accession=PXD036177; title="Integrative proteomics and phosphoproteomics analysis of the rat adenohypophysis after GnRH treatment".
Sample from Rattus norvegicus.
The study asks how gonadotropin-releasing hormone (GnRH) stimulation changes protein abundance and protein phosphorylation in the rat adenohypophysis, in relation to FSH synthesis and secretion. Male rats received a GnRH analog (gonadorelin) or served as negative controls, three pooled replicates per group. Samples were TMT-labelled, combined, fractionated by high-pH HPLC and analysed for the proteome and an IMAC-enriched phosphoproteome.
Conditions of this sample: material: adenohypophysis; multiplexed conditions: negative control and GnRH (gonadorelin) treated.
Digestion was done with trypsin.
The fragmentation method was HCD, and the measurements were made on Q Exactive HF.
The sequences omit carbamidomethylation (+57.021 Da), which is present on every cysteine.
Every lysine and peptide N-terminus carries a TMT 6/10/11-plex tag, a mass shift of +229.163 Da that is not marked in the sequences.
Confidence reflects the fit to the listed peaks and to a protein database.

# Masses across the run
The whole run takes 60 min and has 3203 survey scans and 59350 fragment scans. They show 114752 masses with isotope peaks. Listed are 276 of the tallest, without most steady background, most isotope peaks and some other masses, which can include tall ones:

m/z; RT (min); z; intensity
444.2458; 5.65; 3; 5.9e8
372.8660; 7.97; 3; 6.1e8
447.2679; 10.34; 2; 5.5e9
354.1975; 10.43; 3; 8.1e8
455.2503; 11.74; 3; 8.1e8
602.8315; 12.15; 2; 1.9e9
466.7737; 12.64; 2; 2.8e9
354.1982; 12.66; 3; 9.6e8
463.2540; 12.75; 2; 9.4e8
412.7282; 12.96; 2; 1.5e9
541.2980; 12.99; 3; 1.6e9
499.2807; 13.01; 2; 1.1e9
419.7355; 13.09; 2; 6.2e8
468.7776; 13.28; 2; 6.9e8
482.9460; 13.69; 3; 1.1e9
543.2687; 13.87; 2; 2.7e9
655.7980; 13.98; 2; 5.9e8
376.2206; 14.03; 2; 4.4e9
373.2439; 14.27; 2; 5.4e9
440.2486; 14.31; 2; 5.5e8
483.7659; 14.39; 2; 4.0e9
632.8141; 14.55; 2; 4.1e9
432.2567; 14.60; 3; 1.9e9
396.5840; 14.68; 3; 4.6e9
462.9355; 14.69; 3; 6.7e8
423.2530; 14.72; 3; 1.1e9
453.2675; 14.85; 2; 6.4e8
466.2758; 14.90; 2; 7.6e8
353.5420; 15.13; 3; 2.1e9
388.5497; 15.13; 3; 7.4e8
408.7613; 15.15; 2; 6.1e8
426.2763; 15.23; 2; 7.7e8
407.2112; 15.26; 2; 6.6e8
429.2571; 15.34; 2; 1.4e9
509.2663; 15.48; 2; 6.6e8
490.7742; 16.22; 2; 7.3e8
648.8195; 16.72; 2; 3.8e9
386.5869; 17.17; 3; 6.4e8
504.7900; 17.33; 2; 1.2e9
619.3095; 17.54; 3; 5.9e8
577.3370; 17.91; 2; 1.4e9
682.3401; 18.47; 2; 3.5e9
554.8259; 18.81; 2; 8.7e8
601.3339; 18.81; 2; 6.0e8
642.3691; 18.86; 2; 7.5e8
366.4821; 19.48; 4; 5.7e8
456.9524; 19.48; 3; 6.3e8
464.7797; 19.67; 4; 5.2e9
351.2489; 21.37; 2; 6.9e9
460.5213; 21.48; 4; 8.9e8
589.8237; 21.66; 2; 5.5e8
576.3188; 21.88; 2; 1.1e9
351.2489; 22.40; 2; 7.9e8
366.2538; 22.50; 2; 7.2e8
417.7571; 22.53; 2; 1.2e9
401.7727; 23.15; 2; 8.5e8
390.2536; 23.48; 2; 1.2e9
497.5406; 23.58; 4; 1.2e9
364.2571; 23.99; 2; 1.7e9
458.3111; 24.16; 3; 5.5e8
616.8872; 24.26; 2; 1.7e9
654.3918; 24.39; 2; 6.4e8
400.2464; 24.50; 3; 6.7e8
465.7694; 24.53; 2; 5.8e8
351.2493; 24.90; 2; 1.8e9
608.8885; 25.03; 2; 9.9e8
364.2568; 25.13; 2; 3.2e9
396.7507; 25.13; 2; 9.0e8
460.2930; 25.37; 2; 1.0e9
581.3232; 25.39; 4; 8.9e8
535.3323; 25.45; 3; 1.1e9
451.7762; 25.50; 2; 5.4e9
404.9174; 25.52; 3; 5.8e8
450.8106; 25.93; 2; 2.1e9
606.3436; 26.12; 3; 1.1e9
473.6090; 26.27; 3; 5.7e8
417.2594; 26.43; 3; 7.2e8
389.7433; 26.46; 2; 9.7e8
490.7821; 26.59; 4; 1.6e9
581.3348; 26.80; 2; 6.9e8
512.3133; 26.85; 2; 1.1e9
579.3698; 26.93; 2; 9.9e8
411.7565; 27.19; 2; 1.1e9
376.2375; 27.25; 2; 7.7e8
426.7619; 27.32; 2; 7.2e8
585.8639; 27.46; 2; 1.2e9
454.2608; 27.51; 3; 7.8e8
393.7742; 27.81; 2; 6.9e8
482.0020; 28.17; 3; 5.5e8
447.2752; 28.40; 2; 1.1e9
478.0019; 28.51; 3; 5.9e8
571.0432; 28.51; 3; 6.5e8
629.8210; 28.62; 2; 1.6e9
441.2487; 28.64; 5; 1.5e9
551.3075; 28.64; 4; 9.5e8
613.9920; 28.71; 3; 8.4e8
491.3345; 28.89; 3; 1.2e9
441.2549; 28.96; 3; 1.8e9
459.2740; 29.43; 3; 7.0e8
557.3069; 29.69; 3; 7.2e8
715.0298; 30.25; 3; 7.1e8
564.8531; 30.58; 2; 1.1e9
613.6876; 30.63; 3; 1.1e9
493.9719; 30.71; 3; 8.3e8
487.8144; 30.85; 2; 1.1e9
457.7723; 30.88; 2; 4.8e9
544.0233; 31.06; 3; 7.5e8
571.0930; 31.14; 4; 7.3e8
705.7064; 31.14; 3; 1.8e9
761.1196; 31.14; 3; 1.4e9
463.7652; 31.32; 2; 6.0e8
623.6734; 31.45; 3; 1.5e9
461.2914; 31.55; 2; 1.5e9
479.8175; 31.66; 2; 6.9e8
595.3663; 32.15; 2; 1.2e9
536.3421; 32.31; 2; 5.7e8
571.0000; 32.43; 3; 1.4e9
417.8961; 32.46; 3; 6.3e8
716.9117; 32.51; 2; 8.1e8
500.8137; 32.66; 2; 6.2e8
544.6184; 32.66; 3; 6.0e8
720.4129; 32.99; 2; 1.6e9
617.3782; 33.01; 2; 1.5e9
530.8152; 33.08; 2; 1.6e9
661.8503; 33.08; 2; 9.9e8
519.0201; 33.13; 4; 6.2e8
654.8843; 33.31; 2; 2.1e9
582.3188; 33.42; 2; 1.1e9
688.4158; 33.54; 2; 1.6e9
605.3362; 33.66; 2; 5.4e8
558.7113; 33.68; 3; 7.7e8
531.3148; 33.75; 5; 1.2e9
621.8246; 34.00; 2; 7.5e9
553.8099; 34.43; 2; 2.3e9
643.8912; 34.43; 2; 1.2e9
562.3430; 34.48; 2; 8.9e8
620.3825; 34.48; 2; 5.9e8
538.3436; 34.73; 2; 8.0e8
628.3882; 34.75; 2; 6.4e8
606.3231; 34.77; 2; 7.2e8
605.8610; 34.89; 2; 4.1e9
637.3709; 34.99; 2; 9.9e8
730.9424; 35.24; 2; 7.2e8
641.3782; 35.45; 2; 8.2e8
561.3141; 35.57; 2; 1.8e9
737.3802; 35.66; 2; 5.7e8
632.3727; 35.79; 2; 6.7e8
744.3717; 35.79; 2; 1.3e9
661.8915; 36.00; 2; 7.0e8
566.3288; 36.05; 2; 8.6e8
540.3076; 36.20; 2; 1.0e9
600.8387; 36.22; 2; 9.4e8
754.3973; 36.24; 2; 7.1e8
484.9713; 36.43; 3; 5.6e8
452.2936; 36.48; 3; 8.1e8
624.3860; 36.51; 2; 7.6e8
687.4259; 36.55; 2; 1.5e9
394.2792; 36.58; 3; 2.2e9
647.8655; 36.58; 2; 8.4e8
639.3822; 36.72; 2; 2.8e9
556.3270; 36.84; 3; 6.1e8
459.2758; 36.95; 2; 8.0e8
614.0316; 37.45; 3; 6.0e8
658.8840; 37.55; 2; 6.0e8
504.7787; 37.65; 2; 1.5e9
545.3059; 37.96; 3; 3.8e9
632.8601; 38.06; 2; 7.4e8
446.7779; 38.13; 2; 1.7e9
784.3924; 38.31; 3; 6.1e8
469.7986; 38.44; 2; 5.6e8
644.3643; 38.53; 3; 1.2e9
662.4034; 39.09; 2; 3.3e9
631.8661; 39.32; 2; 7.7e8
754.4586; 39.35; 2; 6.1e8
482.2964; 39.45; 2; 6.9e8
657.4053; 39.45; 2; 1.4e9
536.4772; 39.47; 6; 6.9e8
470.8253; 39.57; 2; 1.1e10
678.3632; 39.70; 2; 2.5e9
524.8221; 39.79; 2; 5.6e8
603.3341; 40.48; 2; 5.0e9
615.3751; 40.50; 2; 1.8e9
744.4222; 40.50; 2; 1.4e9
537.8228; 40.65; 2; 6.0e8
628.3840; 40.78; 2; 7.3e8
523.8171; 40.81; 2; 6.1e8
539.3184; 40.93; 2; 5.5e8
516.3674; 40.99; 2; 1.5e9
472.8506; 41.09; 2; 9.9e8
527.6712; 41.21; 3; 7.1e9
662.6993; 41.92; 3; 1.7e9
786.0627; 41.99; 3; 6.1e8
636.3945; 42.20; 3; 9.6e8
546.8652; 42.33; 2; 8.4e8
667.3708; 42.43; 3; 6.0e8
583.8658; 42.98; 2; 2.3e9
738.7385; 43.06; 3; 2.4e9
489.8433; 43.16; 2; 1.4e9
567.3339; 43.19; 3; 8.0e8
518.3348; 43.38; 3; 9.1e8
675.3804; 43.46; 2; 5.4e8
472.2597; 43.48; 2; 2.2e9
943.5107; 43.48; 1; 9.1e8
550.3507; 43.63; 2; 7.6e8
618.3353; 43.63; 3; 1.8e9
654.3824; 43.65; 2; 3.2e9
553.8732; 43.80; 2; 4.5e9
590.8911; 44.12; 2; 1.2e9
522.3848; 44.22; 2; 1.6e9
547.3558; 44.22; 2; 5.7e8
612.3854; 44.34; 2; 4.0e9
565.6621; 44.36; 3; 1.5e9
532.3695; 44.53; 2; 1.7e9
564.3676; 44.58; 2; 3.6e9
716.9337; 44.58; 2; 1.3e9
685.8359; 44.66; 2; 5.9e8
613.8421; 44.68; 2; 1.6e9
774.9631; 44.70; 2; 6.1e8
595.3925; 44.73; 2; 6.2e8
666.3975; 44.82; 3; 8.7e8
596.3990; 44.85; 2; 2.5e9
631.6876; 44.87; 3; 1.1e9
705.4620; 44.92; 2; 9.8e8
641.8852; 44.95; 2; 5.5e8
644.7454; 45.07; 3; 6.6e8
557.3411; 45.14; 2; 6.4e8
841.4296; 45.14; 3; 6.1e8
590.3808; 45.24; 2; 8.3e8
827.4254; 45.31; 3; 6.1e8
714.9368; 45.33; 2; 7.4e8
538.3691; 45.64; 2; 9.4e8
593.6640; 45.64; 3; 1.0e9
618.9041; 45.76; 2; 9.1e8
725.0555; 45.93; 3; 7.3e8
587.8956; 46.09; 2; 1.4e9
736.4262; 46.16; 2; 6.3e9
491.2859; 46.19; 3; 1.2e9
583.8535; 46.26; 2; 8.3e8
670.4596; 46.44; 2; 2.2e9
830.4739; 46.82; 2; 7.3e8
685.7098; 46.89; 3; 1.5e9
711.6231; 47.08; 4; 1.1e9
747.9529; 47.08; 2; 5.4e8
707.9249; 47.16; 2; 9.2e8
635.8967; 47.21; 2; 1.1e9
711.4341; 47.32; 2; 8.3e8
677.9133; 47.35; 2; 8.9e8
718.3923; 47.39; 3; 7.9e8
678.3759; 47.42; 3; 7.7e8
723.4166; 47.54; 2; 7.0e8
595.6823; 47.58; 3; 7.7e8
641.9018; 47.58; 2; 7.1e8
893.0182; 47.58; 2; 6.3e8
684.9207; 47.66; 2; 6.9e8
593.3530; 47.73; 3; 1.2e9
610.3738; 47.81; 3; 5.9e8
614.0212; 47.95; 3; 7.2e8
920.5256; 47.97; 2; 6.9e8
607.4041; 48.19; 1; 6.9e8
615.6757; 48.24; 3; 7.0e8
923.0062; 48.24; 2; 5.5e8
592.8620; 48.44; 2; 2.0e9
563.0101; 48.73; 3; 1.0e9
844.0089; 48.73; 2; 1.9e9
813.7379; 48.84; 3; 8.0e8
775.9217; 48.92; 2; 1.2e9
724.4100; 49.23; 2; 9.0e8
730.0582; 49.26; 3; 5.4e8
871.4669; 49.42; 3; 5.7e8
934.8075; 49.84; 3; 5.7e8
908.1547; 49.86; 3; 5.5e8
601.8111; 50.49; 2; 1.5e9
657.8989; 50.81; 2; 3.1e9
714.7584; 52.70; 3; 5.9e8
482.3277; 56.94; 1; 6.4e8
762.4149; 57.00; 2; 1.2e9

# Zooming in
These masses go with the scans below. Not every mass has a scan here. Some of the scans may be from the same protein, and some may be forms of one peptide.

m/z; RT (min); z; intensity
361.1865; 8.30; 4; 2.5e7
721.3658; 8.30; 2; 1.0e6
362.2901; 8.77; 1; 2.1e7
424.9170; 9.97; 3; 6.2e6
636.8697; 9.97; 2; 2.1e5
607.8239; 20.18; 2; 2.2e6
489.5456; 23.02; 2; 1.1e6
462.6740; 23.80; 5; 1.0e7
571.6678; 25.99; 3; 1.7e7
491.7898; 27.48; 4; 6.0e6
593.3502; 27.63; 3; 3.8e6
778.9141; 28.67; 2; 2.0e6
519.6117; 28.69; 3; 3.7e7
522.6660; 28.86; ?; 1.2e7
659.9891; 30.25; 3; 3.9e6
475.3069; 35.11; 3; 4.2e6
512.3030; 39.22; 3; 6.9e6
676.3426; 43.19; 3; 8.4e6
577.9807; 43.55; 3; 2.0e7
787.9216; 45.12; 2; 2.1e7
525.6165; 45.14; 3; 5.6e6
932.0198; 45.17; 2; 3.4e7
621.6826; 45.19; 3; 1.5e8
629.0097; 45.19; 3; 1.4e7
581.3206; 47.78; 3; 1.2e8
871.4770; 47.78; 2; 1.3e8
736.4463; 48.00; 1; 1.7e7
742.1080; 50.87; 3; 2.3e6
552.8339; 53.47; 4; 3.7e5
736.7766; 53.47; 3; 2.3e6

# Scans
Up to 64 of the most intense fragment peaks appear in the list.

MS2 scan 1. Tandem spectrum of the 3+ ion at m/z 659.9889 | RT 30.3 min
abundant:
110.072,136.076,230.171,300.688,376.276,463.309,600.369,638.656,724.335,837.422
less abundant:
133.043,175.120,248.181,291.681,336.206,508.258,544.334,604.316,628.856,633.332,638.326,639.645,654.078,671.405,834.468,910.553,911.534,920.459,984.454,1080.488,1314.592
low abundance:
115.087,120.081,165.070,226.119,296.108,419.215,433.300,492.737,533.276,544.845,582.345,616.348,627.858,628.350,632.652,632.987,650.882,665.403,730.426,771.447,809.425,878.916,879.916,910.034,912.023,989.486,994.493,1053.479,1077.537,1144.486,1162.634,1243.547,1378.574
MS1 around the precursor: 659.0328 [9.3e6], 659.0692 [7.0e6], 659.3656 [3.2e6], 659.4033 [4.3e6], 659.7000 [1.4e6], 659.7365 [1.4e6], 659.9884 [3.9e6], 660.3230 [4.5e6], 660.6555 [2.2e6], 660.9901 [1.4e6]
Plausible peptides:
- YDSELM[Oxidation]CYAHSK (confidence 0.99)
Source protein: Di-N-acetylchitobiase (Ctbs, Q01460)
Interpreted peaks: Imm-H 110.072, Imm-C(cam) 133.043, Imm-Y 136.076, tag ion 230.171, y(3)-H2O++ 291.681, y(3)++ 300.688, y(4)++ 336.206, y(1) 376.276, y(2) 463.309, b(2) 508.258, y(3) 600.369, precursor-CH4SO+++ 638.656, y(4) 671.405, b(4) 724.335, a(5) 809.425, y(5) 834.468, b(5) 837.422, b(6)-CH4SO 920.459, b(6) 984.454, y(6) 994.493, y(7)-CH4SO 1077.537, b(7)-CH4SO 1080.488, b(7) 1144.486, b(8)-CH4SO 1243.547, b(9)-CH4SO 1314.592

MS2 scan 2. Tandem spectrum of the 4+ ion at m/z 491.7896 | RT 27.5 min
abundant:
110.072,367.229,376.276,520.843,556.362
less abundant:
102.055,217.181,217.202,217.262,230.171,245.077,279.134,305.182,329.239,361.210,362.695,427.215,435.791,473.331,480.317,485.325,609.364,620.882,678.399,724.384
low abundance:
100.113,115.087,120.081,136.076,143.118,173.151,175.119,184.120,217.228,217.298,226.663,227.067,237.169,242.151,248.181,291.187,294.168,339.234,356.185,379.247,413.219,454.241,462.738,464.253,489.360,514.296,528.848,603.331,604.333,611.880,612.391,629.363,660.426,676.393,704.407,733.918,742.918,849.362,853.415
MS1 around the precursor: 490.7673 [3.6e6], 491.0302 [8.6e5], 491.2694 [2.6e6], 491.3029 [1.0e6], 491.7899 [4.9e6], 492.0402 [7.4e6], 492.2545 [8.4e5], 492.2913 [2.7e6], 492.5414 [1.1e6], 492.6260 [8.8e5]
Plausible peptides:
- HIEDEAAVLQRPK (confidence 0.99)
Source protein: Protein arginine methyltransferase 9 (Prmt9, A0A8I6AMT6)
Interpreted peaks: Imm-E 102.055, Imm-H 110.072, b(1)++ 184.120, int. ED-H2O 227.067, tag ion 230.171, y(2)++ 237.169, int. LQ 242.151, int. ED 245.077, b(3)++ 305.182, a(1) 339.234, b(4)++ 362.695, b(1) 367.229, y(1) 376.276, y(4)++ 379.247, b(5)++ 427.215, y(5)++ 435.791, b(6)++ 462.738, y(2) 473.331, b(2) 480.317, y(6)++ 485.325, y(7)++ 520.843, y(8)++ 556.362, b(9)++ 604.333, b(3) 609.364, y(9)-H2O++ 611.880, y(9)++ 620.882, y(10)++ 678.399, b(4) 724.384, y(11)-H2O++ 733.918, y(11)++ 742.918

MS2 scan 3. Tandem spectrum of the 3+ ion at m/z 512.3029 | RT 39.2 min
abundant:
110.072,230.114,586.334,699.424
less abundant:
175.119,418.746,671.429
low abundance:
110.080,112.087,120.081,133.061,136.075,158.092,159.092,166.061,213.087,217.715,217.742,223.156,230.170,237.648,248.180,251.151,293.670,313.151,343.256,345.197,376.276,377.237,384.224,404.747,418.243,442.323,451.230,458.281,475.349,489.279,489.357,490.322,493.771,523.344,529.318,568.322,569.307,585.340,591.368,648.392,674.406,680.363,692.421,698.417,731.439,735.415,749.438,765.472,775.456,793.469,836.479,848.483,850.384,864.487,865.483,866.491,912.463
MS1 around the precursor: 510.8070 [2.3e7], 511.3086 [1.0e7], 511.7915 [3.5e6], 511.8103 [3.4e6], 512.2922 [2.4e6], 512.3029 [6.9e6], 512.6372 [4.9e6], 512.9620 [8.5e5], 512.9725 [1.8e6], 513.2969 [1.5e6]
Plausible peptides:
- DIAGIHLPTNVR (confidence 0.99)
Source protein: Protein arginine methyltransferase 9 (Prmt9, A0A8I6AMT6)
Interpreted peaks: Imm-H 110.072, Imm-R-NH3 112.087, y(1)-NH3 158.092, y(1) 175.119, int. IH-CO 223.156, tag ion 230.170, int. IH 251.151, y(5)++ 293.670, int. PTN 313.151, b(1) 345.197, b(6)++ 418.746, b(2) 458.281, y(4) 489.279, b(3) 529.318, y(5)-NH3 569.307, b(4) 586.334, a(5) 671.429, b(5) 699.424, b(6) 836.479

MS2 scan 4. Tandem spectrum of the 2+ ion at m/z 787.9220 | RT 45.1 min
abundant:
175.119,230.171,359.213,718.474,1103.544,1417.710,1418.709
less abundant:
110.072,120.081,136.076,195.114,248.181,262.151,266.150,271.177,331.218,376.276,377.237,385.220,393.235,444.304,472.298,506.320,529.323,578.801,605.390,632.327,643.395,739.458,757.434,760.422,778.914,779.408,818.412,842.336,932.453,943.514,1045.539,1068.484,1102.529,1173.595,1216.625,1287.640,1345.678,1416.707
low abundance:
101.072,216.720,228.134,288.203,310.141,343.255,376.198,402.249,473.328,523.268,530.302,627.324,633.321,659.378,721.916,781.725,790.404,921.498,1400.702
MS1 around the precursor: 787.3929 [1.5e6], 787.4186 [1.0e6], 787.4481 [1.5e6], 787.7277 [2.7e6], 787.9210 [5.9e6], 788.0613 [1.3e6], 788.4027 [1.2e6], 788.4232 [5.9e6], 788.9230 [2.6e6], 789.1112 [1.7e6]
Plausible peptides:
- EICWNLQNIR (confidence 0.99)
Source protein: Arsenite-resistance protein 2 (Srrt, A0A8I6AM26)
Interpreted peaks: Imm-Q 101.072, y(1) 175.119, int. NL 228.134, tag ion 230.171, y(2)-NH3 271.177, y(2) 288.203, a(1) 331.218, b(1) 359.213, y(3)-NH3 385.220, y(3) 402.249, a(2) 444.304, b(2) 472.298, y(4) 530.302, b(3) 632.327, y(5) 643.395, y(6) 757.434, precursor-H2O++ 778.914, precursor-NH3++ 779.408, b(4) 818.412, b(5) 932.453, y(7) 943.514, b(6) 1045.539, y(8) 1103.544, b(7) 1173.595, y(9) 1216.625, b(8) 1287.640

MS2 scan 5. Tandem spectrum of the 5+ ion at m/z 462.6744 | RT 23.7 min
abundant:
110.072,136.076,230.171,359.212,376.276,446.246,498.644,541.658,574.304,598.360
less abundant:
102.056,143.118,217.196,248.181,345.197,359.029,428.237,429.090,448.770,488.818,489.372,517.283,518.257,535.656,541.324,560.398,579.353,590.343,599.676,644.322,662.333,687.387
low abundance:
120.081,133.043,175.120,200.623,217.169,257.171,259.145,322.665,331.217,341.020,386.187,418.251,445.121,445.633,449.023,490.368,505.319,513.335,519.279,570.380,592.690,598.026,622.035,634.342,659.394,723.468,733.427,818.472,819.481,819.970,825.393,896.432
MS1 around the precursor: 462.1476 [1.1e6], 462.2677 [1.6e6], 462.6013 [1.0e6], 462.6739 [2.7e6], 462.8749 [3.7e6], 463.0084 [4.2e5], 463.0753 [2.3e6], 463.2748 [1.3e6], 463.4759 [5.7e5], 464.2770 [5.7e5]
Plausible peptides:
- DTAGLECKPRPLHK (confidence 0.99)
Source protein: Arsenite-resistance protein 2 (Srrt, A0A8I6AM26)
Interpreted peaks: Imm-E 102.056, Imm-H 110.072, Imm-C(cam) 133.043, tag ion 230.171, y(2)++ 257.171, b(1) 345.197, y(1) 376.276, a(2) 418.251, b(2)-H2O 428.237, b(2) 446.246, y(6)++ 488.818, y(8)+++ 498.644, y(2) 513.335, b(3) 517.283, y(9)+++ 541.658, b(4) 574.304, y(10)+++ 579.353, y(11)+++ 598.360, b(12)+++ 599.676, y(12)+++ 622.035, a(5) 659.394, b(5) 687.387, y(4) 723.468

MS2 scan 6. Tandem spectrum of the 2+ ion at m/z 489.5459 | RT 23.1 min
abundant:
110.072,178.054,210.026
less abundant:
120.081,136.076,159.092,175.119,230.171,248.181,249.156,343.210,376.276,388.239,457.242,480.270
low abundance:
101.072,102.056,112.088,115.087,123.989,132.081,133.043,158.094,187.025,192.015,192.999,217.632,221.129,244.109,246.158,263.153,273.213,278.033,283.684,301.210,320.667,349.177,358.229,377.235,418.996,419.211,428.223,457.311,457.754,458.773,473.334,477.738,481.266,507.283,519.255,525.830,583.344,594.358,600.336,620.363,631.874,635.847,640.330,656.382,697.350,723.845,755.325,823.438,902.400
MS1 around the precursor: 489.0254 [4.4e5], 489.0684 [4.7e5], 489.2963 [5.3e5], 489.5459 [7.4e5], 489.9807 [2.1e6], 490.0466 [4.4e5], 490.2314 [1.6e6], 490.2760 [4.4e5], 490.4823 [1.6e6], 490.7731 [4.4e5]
Plausible peptides: no reliable match

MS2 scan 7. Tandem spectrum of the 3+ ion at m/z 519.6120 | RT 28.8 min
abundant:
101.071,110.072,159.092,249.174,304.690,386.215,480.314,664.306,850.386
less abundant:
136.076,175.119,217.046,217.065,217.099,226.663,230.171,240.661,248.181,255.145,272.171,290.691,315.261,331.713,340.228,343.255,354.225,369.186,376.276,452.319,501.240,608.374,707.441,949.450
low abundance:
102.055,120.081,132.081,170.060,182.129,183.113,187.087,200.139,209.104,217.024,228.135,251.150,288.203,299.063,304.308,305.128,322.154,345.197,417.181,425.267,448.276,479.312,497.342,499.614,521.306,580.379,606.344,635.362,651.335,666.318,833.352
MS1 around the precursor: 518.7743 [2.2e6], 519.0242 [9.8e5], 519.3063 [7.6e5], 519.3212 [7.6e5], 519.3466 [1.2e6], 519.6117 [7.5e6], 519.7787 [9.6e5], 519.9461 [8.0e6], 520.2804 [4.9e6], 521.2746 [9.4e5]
Plausible peptides:
- LHQVWYDNPR (confidence 0.99)
Source protein: Di-N-acetylchitobiase (Ctbs, Q01460)
Interpreted peaks: Imm-Q 101.071, Imm-H 110.072, Imm-Y 136.076, Imm-W 159.092, y(1) 175.119, int. QV-CO 200.139, int. QV 228.135, tag ion 230.171, b(2)++ 240.661, y(2)-NH3 255.145, y(2) 272.171, b(3)++ 304.690, a(1) 315.261, b(1) 343.255, b(4)++ 354.225, y(3)-NH3 369.186, y(3) 386.215, y(6)-NH3++ 417.181, a(2) 452.319, b(2) 480.314, y(4) 501.240, a(3) 580.379, b(3) 608.374, y(5) 664.306, b(4) 707.441, y(6)-NH3 833.352, y(6) 850.386, y(7) 949.450

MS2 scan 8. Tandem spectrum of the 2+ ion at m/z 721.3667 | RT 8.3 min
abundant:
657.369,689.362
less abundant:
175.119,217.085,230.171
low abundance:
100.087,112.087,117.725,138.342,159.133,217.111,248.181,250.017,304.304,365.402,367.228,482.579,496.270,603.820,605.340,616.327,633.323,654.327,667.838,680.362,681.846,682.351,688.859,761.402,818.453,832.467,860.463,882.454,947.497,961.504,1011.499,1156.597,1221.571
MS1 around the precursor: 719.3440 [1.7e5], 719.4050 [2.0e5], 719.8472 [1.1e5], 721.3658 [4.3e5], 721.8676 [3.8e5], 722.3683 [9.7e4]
Plausible peptides:
- HEHQVM[Oxidation]LM[Oxidation]R (confidence 0.90)
Source protein: Non-POU domain-containing octamer-binding protein (Nono, Q5FVM4)
Interpreted peaks: Imm-R-NH3 112.087, y(1) 175.119, tag ion 230.171, b(1) 367.228, b(2) 496.270, a(3) 605.340, b(3) 633.323, precursor-CH4SO++ 689.362, b(4) 761.402, a(5) 832.467, b(5) 860.463, y(8)-CH4SO 1011.499

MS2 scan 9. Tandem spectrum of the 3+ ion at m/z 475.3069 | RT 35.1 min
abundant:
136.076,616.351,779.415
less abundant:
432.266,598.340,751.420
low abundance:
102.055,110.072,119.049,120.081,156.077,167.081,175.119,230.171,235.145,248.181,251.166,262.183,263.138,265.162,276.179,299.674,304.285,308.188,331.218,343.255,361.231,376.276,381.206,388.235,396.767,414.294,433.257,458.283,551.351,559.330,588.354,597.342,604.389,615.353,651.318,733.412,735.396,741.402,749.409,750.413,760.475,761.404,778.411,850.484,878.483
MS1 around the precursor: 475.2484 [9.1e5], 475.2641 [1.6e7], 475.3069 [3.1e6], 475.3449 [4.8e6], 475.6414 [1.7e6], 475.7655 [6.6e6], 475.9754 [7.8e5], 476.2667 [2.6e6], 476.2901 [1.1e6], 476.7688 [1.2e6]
Plausible peptides:
- LAHLGVQ[Deamidated]VK (confidence 0.70)
Source protein: Dolichyl-diphosphooligosaccharide--protein glycosyltransferase subunit 1 (Rpn1, P07153), if the peptide is right
Interpreted peaks: Imm-H 110.072, tag ion 230.171, b(3)++ 276.179, b(1) 343.255, b(5)++ 361.231, y(1) 376.276, b(2) 414.294, b(3) 551.351, y(3) 604.389, y(5) 760.475

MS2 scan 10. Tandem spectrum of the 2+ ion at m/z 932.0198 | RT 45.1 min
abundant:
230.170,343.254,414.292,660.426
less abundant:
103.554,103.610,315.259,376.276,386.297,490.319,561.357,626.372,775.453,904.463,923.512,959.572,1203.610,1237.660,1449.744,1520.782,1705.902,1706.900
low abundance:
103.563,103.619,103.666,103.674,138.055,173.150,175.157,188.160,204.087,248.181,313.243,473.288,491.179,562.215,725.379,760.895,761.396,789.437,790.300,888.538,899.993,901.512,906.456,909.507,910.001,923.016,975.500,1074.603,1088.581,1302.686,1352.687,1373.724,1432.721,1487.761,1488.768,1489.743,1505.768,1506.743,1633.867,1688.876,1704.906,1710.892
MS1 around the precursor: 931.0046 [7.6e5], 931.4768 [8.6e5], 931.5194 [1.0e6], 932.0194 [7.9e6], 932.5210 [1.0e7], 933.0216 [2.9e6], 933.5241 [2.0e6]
Plausible peptides:
- LAPDYDALDVANK (confidence 0.99)
Source protein: Large ribosomal subunit protein uL23 (Rpl23a, P62752)
Interpreted peaks: tag ion 230.170, a(1) 315.259, b(1) 343.254, y(1) 376.276, a(2) 386.297, b(2) 414.292, y(2)-NH3 473.288, y(2) 490.319, int. PDYD 491.179, y(3) 561.357, int. PDYDA 562.215, b(4) 626.372, y(4) 660.426, y(11)++ 725.379, y(12)++ 760.895, y(12)++ isotope 761.396, y(5) 775.453, b(5) 789.437, y(6) 888.538, b(6) 904.463, precursor-H2O++ 923.016, precursor-NH3++ 923.512, y(7) 959.572, b(7) 975.500, y(8) 1074.603, b(8) 1088.581, b(9) 1203.610, y(9) 1237.660, b(10) 1302.686, y(10) 1352.687, b(11) 1373.724, y(11)-NH3 1432.721, y(11) 1449.744, b(12) 1487.761, b(12) isotope 1488.768, y(12) 1520.782

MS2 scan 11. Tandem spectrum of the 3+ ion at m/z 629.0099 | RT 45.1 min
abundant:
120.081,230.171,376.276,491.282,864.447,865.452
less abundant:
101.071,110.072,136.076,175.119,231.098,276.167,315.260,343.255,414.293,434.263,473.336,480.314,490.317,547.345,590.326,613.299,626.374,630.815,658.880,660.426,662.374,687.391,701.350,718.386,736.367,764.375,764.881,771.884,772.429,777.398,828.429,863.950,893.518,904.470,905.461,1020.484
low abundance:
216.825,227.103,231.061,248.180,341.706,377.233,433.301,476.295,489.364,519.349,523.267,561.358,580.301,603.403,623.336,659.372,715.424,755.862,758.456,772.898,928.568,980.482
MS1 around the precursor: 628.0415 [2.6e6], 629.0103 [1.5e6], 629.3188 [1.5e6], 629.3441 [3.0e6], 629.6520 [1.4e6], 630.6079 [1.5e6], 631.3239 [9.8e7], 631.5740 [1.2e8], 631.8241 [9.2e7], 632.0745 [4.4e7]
Compared with scan 10, this peptide measures about 21.98 Da heavier. Recurring here: that scan's b(1), b(2), b(4), b(6), y(1), y(2), y(3) and y(4). Shifted by that mass, divided by the ion's charge: scan 10's y(11)++ to 736.367, y(12)++ to 771.884.
Plausible peptides:
- LAPDYDALDVANK with a sodium ion in place of a proton (+21.982 Da); the site is not settled (confidence 0.90)
Source protein: Large ribosomal subunit protein uL23 (Rpl23a, P62752)
Interpreted peaks: Imm-Y 136.076, tag ion 230.171, a(1) 315.260, b(1) 343.255, y(1) 376.276, b(2) 414.293, y(2) 490.317, y(7)++ 491.282, y(3) 561.358, precursor-NH3+++ 623.336, b(4) 626.374, y(4) 660.426, y(11)++ 736.367, y(12)++ 771.884, b(6) 904.470

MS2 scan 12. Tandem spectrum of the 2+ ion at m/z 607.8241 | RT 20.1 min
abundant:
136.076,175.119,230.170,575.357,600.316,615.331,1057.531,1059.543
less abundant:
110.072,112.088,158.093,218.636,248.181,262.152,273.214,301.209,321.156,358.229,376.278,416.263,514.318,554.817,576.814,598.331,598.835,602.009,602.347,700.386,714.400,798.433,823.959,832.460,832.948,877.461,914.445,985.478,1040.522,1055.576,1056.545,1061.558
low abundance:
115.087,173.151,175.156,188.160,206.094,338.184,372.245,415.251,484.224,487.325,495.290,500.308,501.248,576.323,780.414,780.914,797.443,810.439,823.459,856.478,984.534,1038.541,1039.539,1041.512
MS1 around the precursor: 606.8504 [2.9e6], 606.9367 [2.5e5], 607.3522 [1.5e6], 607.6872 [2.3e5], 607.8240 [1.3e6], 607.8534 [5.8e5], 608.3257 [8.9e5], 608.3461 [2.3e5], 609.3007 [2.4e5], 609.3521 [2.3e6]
Plausible peptides:
- AAQDVYYR (confidence 0.99)
Source protein: Dolichyl-diphosphooligosaccharide--protein glycosyltransferase subunit 1 (Rpn1, P07153)
Interpreted peaks: Imm-R-NH3 112.088, Imm-Y 136.076, y(1)-NH3 158.093, y(1) 175.119, tag ion 230.170, a(1) 273.214, b(1) 301.209, y(2)-NH3 321.156, y(2) 338.184, b(2) 372.245, y(3)-NH3 484.224, b(3) 500.308, y(3) 501.248, y(4) 600.316, b(4) 615.331, b(5) 714.400, b(6) 877.461, y(7) 914.445, b(7) 1040.522

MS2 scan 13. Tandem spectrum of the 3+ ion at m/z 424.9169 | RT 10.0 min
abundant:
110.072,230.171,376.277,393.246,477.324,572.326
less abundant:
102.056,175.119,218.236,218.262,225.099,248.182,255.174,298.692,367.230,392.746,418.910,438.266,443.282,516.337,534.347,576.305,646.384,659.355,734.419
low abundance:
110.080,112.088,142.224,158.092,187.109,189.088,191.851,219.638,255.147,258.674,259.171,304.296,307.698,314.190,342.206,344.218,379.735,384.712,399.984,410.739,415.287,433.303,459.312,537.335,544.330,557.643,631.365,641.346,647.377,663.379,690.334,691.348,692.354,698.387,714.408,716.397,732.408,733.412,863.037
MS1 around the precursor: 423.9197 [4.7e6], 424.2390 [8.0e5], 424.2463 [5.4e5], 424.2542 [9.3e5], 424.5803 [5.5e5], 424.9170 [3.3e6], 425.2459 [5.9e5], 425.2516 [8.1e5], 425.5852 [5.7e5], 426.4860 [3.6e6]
Plausible peptides:
- NVESHTK (confidence 0.99)
Source protein: Dolichyl-diphosphooligosaccharide--protein glycosyltransferase subunit 1 (Rpn1, P07153)
Interpreted peaks: Imm-E 102.056, Imm-H 110.072, int. SH 225.099, tag ion 230.171, y(3)-H2O++ 298.692, y(3)++ 307.698, y(4)-H2O++ 342.206, b(1) 344.218, y(1) 376.277, a(2) 415.287, precursor-H2O+++ 418.910, b(2) 443.282, y(2)-H2O 459.312, y(2) 477.324, a(3) 544.330, b(3) 572.326, a(4) 631.365, b(4)-H2O 641.346, b(4) 659.355

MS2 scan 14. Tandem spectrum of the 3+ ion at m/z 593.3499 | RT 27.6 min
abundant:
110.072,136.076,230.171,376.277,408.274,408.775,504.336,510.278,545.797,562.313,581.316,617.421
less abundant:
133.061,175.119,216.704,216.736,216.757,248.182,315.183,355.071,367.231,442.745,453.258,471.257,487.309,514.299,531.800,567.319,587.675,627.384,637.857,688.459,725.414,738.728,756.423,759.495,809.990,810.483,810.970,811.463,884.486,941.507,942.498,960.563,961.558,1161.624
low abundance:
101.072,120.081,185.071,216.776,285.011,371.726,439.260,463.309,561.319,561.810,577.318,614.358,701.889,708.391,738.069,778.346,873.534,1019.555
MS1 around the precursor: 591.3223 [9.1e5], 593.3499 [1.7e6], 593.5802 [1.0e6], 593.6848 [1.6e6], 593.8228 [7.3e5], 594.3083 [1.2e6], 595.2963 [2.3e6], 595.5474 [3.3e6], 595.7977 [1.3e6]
Plausible peptides:
- RNEIYNAAIQK (confidence 0.99)
Source protein: Protein arginine methyltransferase 9 (Prmt9, A0A8I6AMT6)
Interpreted peaks: Imm-Q 101.072, Imm-Y 136.076, tag ion 230.171, b(3)++ 315.183, b(4)++ 371.726, y(1) 376.277, b(5)++ 453.258, y(2)-NH3 487.309, y(2) 504.336, b(6)++ 510.278, b(7)++ 545.797, b(8)++ 581.316, precursor-NH3+++ 587.675, y(3) 617.421, b(9)++ 637.857, y(4) 688.459, b(10)++ 701.889, b(4)-NH3 725.414, y(5) 759.495, y(6) 873.534, b(6) 1019.555, b(8) 1161.624

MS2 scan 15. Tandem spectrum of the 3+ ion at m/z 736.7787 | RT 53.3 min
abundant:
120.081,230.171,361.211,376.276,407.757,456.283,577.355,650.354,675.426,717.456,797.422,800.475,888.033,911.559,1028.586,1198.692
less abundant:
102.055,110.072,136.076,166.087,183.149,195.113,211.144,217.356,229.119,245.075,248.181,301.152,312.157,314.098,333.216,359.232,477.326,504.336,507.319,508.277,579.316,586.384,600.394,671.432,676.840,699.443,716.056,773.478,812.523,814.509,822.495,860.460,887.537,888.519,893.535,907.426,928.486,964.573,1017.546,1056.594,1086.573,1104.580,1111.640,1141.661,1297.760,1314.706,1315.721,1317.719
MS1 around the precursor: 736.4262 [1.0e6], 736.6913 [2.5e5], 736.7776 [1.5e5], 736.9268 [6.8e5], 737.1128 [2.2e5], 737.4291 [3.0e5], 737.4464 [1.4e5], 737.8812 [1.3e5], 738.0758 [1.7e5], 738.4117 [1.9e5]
Plausible peptides:
- LGSIAEIDLGVPPPIMK (confidence 0.99)
Source protein: Arsenite-resistance protein 2 (Srrt, A0A8I6AM26)
Interpreted peaks: Imm-E 102.055, tag ion 230.171, y(4)++ 359.232, y(1) 376.276, y(5)++ 407.757, y(6)++ 456.283, y(2) 507.319, b(4) 600.394, b(5) 671.432, y(4)-H2O 699.443, y(4) 717.456, b(6) 800.475, y(5) 814.509, y(6) 911.559, b(8) 1028.586, b(9) 1141.661, b(10) 1198.692, b(11) 1297.760
Probable second peptide in the scan: MFAAFPTTK, 2+, precursor 736.42. Ions: y(2) 477.326, b(2) 508.277, b(3) 579.316, b(4) 650.354, y(4) 675.426, b(5) 797.422, y(5) 822.495, y(6) 893.535, y(7) 964.573, y(8) 1111.640

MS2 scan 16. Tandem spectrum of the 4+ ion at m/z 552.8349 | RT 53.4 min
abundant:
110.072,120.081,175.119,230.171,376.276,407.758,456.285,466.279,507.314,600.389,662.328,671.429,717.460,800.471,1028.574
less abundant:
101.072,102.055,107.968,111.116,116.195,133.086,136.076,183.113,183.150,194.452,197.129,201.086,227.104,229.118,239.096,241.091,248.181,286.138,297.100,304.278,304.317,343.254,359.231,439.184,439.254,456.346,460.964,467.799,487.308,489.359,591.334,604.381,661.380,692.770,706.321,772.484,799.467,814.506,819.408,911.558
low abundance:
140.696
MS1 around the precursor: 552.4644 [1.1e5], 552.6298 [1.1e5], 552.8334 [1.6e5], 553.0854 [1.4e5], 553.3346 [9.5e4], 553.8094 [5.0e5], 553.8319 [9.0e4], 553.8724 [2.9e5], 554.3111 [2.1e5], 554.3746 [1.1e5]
Same neutral mass as scan 15, in a different charge state and at about the same time. Shared peaks include scan 15's y(1), y(2), y(4), y(4)++, y(5), y(5)++, y(6) and y(6)++.
Plausible peptides:
- LGSIAEIDLGVPPPIMK (confidence 0.99)
Source protein: Arsenite-resistance protein 2 (Srrt, A0A8I6AM26)
Interpreted peaks: Imm-E 102.055, int. VP 197.129, int. AE 201.086, int. ID 229.118, tag ion 230.171, int. DLG 286.138, b(1) 343.254, y(4)++ 359.231, y(1) 376.276, y(5)++ 407.758, y(6)++ 456.285, b(3) 487.308, y(2) 507.314, b(4) 600.389, b(5) 671.429, y(4) 717.460, b(6) 800.471, y(5) 814.506, y(6) 911.558, b(8) 1028.574

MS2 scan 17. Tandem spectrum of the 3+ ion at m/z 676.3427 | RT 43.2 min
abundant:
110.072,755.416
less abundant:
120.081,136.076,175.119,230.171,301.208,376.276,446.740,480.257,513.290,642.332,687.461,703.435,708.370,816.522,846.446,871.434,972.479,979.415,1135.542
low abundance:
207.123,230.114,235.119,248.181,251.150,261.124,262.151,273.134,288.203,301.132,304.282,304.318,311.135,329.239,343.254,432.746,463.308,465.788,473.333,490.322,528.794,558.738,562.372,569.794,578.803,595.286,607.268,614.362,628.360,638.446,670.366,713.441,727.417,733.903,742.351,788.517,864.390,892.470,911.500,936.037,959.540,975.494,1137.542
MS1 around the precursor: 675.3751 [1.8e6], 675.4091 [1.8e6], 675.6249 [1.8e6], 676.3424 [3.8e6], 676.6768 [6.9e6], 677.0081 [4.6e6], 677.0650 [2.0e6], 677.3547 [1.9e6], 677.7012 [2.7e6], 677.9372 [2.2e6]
Plausible peptides:
- APDELHYTYLDTFGR (confidence 0.99)
Source protein: Dolichyl-diphosphooligosaccharide--protein glycosyltransferase subunit 1 (Rpn1, P07153)
Interpreted peaks: Imm-H 110.072, Imm-F 120.081, Imm-Y 136.076, y(1) 175.119, tag ion 230.171, int. LH 251.150, int. HY-CO 273.134, int. HY 301.132, b(1) 301.208, b(6)++ 446.740, y(4) 480.257, b(3) 513.290, b(8)-H2O++ 569.794, b(8)++ 578.803, y(5) 595.286, b(4) 642.332, y(6) 708.370, a(5) 727.417, b(5) 755.416, y(7) 871.434, b(6) 892.470, y(8) 972.479, y(9) 1135.542

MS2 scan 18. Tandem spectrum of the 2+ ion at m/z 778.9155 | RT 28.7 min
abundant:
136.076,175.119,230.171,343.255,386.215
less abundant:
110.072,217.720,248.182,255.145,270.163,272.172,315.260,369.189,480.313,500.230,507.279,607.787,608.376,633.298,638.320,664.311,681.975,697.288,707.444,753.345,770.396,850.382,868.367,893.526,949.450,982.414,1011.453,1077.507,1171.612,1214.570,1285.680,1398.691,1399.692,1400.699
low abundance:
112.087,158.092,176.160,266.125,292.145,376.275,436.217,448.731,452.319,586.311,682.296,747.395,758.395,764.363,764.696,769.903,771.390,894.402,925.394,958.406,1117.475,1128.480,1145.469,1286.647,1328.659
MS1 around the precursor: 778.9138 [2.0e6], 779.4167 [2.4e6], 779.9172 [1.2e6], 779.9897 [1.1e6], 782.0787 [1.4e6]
The same neutral mass as scan 7, at another charge and at about the same time. The peaks in common include scan 7's b(3), b(4), y(1), y(2), y(3), y(5), y(6) and y(7).
Plausible peptides:
- LHQVWYDNPR (confidence 0.99)
Source protein: Di-N-acetylchitobiase (Ctbs, Q01460)
Interpreted peaks: Imm-H 110.072, Imm-R-NH3 112.087, Imm-Y 136.076, y(1)-NH3 158.092, y(1) 175.119, tag ion 230.171, y(2)-NH3 255.145, int. HQ 266.125, y(2) 272.172, a(1) 315.260, b(1) 343.255, y(3)-NH3 369.189, y(3) 386.215, a(2) 452.319, b(2) 480.313, b(7)++ 586.311, y(9)++ 607.787, b(3) 608.376, y(5) 664.311, b(4) 707.444, precursor-H2O++ 769.903, precursor-NH3++ 770.396, y(6) 850.382, b(5) 893.526, y(7) 949.450, y(8) 1077.507, b(7) 1171.612, y(9) 1214.570

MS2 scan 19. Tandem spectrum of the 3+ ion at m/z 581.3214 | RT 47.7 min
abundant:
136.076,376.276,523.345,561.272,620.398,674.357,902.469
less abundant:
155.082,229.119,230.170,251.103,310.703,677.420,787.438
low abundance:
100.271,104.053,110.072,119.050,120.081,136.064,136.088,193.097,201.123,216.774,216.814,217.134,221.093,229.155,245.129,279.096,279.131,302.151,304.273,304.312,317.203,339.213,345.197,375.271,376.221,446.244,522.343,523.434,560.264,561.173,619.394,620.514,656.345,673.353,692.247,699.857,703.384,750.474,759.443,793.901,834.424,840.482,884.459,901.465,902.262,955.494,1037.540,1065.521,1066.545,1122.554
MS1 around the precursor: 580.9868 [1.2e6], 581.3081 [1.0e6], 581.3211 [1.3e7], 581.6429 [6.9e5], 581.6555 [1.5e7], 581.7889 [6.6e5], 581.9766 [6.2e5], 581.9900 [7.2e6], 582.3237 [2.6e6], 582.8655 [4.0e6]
Plausible peptides:
- SEDILDYGPFK (confidence 0.99)
Source protein: Dolichyl-diphosphooligosaccharide--protein glycosyltransferase subunit 1 (Rpn1, P07153)
Interpreted peaks: Imm-F 120.081, Imm-Y 136.076, int. GP 155.082, int. YG-CO 193.097, int. DI-CO 201.123, int. PF-CO 217.134, int. YG 221.093, int. DI 229.119, tag ion 230.170, int. PF 245.129, int. DY-CO 251.103, int. DY 279.096, int. GPF 302.151, y(3)++ 310.703, b(1) 317.203, y(4)++ 339.213, y(1) 376.276, b(2) 446.244, y(2) 523.345, b(3) 561.272, y(3) 620.398, b(4)-H2O 656.345, b(4) 674.357, y(4) 677.420, a(5) 759.443, b(5) 787.438, y(5) 840.482, b(6)-H2O 884.459, b(6) 902.469, b(8) 1122.554

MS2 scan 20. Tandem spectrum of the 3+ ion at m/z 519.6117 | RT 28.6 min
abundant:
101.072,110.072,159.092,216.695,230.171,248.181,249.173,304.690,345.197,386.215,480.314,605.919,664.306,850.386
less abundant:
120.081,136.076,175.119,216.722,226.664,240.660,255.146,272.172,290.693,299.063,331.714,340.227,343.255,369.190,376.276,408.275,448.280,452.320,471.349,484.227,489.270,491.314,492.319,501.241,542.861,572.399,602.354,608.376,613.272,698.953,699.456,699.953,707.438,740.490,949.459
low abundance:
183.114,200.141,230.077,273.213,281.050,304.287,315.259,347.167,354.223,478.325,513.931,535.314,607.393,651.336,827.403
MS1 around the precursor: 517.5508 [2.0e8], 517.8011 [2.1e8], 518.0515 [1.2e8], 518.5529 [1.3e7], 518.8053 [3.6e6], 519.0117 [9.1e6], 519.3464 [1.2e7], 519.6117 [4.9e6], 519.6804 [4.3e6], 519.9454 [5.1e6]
The same precursor as scan 7 and at about the same time. Shared peaks include that scan's b(4)++, y(1), y(2), y(3), y(4), y(5), y(6) and y(7).
Plausible peptides:
- LHQVWYDNPR (confidence 0.99)
Source protein: Di-N-acetylchitobiase (Ctbs, Q01460)
Interpreted peaks: Imm-Q 101.072, Imm-H 110.072, Imm-Y 136.076, Imm-W 159.092, y(1) 175.119, int. DN 230.077, tag ion 230.171, b(2)++ 240.660, y(2)-NH3 255.146, y(2) 272.172, b(3)++ 304.690, a(1) 315.259, b(1) 343.255, b(4)++ 354.223, y(3)-NH3 369.190, y(3) 386.215, a(2) 452.320, b(2) 480.314, y(4) 501.241, precursor-NH3+++ 513.931, b(3) 608.376, y(5) 664.306, b(4) 707.438, y(6) 850.386, y(7) 949.459

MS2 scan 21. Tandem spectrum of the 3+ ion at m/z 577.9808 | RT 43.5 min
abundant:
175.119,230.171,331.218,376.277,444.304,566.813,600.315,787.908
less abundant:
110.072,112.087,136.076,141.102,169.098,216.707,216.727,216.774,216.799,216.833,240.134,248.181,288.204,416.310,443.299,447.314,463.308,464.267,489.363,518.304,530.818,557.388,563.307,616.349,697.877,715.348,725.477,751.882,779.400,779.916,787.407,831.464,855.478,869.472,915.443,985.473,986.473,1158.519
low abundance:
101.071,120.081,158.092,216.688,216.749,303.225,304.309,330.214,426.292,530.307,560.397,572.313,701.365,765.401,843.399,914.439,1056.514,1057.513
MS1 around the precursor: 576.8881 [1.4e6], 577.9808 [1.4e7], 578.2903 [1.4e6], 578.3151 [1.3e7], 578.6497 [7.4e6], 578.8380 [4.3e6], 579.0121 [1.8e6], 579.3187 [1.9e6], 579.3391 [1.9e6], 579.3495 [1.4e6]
Plausible peptides: no confident match

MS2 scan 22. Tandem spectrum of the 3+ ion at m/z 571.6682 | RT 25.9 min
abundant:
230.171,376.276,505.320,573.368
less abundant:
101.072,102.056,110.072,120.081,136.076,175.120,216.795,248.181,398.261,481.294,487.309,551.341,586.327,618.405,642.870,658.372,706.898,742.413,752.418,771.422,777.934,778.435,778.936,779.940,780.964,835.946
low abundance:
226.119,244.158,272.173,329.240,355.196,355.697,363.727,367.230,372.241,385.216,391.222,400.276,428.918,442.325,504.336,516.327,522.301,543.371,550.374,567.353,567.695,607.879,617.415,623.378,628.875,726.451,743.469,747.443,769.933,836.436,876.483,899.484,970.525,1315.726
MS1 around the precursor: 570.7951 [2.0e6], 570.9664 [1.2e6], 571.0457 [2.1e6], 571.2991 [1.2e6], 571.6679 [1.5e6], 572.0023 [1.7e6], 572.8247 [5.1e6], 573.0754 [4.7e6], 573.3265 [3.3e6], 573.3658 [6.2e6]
Plausible peptides:
- PAPGAEFAPNKR (confidence 0.99)
Source protein: Non-POU domain-containing octamer-binding protein (Nono, Q5FVM4)
Interpreted peaks: Imm-E 102.056, Imm-F 120.081, y(1) 175.120, tag ion 230.171, y(4)-NH3++ 363.727, y(4)++ 372.241, b(2) 398.261, y(6)++ 481.294, b(5) 623.378, y(10)++ 658.372, y(4)-NH3 726.451, y(4) 743.469, b(6) 752.418, b(7) 899.484, b(8) 970.525, y(10) 1315.726

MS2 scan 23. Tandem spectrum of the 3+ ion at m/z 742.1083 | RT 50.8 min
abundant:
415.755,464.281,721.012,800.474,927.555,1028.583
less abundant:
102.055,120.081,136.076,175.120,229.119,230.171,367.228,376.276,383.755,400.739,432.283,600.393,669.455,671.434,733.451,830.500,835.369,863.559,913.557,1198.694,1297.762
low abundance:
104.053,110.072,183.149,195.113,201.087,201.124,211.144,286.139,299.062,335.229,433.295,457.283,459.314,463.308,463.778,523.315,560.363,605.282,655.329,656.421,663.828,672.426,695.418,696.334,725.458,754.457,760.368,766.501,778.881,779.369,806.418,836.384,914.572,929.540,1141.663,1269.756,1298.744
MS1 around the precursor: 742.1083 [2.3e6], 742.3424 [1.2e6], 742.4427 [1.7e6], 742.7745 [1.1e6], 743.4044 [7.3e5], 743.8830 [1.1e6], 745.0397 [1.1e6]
Relative to scan 15, the neutral mass is about 15.99 Da heavier. The peaks in common include that scan's b(4), b(5), b(6), b(8), b(9), b(10), b(11) and y(1). Shifted by that mass, divided by the ion's charge: scan 15's y(2) to 523.315, y(4) to 733.451, y(4)++ to 367.228, y(5) to 830.500, y(5)++ to 415.755.
Plausible peptides:
- LGSIAEIDLGVPPPIM[Oxidation]K (confidence 0.99)
Source protein: Arsenite-resistance protein 2 (Srrt, A0A8I6AM26)
Interpreted peaks: Imm-E 102.055, Imm-M 104.053, int. PI-CO 183.149, int. PP 195.113, int. AE 201.087, int. SI 201.124, int. PI 211.144, int. ID 229.119, tag ion 230.171, int. DLG 286.139, y(4)-CH4SO++ 335.229, y(4)++ 367.228, y(1) 376.276, y(5)-CH4SO++ 383.755, y(5)++ 415.755, y(6)-CH4SO++ 432.283, a(3) 459.314, y(6)++ 464.281, y(2) 523.315, b(4) 600.393, y(4)-CH4SO 669.455, b(5) 671.434, y(4) 733.451, y(5)-CH4SO 766.501, b(6) 800.474, y(5) 830.500, y(6)-CH4SO 863.559, b(7) 913.557, y(6) 927.555, b(8) 1028.583, b(9) 1141.663, b(10) 1198.694, a(11) 1269.756, b(11) 1297.762

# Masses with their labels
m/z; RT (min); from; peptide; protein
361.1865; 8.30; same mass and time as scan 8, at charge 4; HEHQVM[Oxidation]LM[Oxidation]R; Nono
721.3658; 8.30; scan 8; HEHQVM[Oxidation]LM[Oxidation]R; Nono
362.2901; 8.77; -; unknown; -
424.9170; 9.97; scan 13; NVESHTK; Rpn1
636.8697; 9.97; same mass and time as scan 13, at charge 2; NVESHTK; Rpn1
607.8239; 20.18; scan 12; AAQDVYYR; Rpn1
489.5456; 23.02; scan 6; unknown; -
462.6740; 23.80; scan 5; DTAGLECKPRPLHK; Srrt
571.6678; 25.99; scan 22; PAPGAEFAPNKR; Nono
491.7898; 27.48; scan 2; HIEDEAAVLQRPK; Prmt9
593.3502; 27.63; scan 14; RNEIYNAAIQK; Prmt9
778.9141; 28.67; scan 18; LHQVWYDNPR; Ctbs
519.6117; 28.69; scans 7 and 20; LHQVWYDNPR; Ctbs
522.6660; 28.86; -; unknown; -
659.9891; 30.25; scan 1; YDSELM[Oxidation]CYAHSK; Ctbs
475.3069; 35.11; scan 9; LAHLGVQ[Deamidated]VK (uncertain); Rpn1, if the peptide is right
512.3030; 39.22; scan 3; DIAGIHLPTNVR; Prmt9
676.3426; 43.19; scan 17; APDELHYTYLDTFGR; Rpn1
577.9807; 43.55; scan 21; unknown; -
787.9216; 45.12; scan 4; EICWNLQNIR; Srrt
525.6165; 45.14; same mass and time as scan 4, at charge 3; EICWNLQNIR; Srrt
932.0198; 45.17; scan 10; LAPDYDALDVANK; Rpl23a
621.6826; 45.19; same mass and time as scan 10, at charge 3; LAPDYDALDVANK; Rpl23a
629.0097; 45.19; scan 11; LAPDYDALDVANK + a sodium ion in place of a proton (+21.982 Da) (site open); Rpl23a
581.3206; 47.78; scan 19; SEDILDYGPFK; Rpn1
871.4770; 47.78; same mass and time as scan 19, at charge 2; SEDILDYGPFK; Rpn1
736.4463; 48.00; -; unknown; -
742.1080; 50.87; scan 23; LGSIAEIDLGVPPPIM[Oxidation]K; Srrt
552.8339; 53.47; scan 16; LGSIAEIDLGVPPPIMK; Srrt
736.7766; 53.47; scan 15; LGSIAEIDLGVPPPIMK; Srrt

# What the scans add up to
- Scans 1, 7, 18 and 20: 2 peptides of Di-N-acetylchitobiase (Ctbs, Q01460). These scans cover residues 72-83 and 310-319 of its 367 residues.
- Scans 2, 3 and 14: 3 peptides of Protein arginine methyltransferase 9 (Prmt9, A0A8I6AMT6). These scans cover residues 196-206, 357-368 and 669-681 of its 875 residues.
- Scans 4, 5, 15, 16 and 23: 3 peptides of Arsenite-resistance protein 2 (Srrt, A0A8I6AM26). These scans cover residues 134-150, 405-418 and 476-485 of its 874 residues.
- Scans 8 and 22: 2 peptides of Non-POU domain-containing octamer-binding protein (Nono, Q5FVM4). These scans cover residues 310-318 and 462-473 of its 476 residues.
- Scans 12, 13, 17 and 19: 4 peptides of Dolichyl-diphosphooligosaccharide--protein glycosyltransferase subunit 1 (Rpn1, P07153). These scans cover residues 179-185, 192-202, 285-292 and 390-404 of its 605 residues. Scan 9 may belong here too.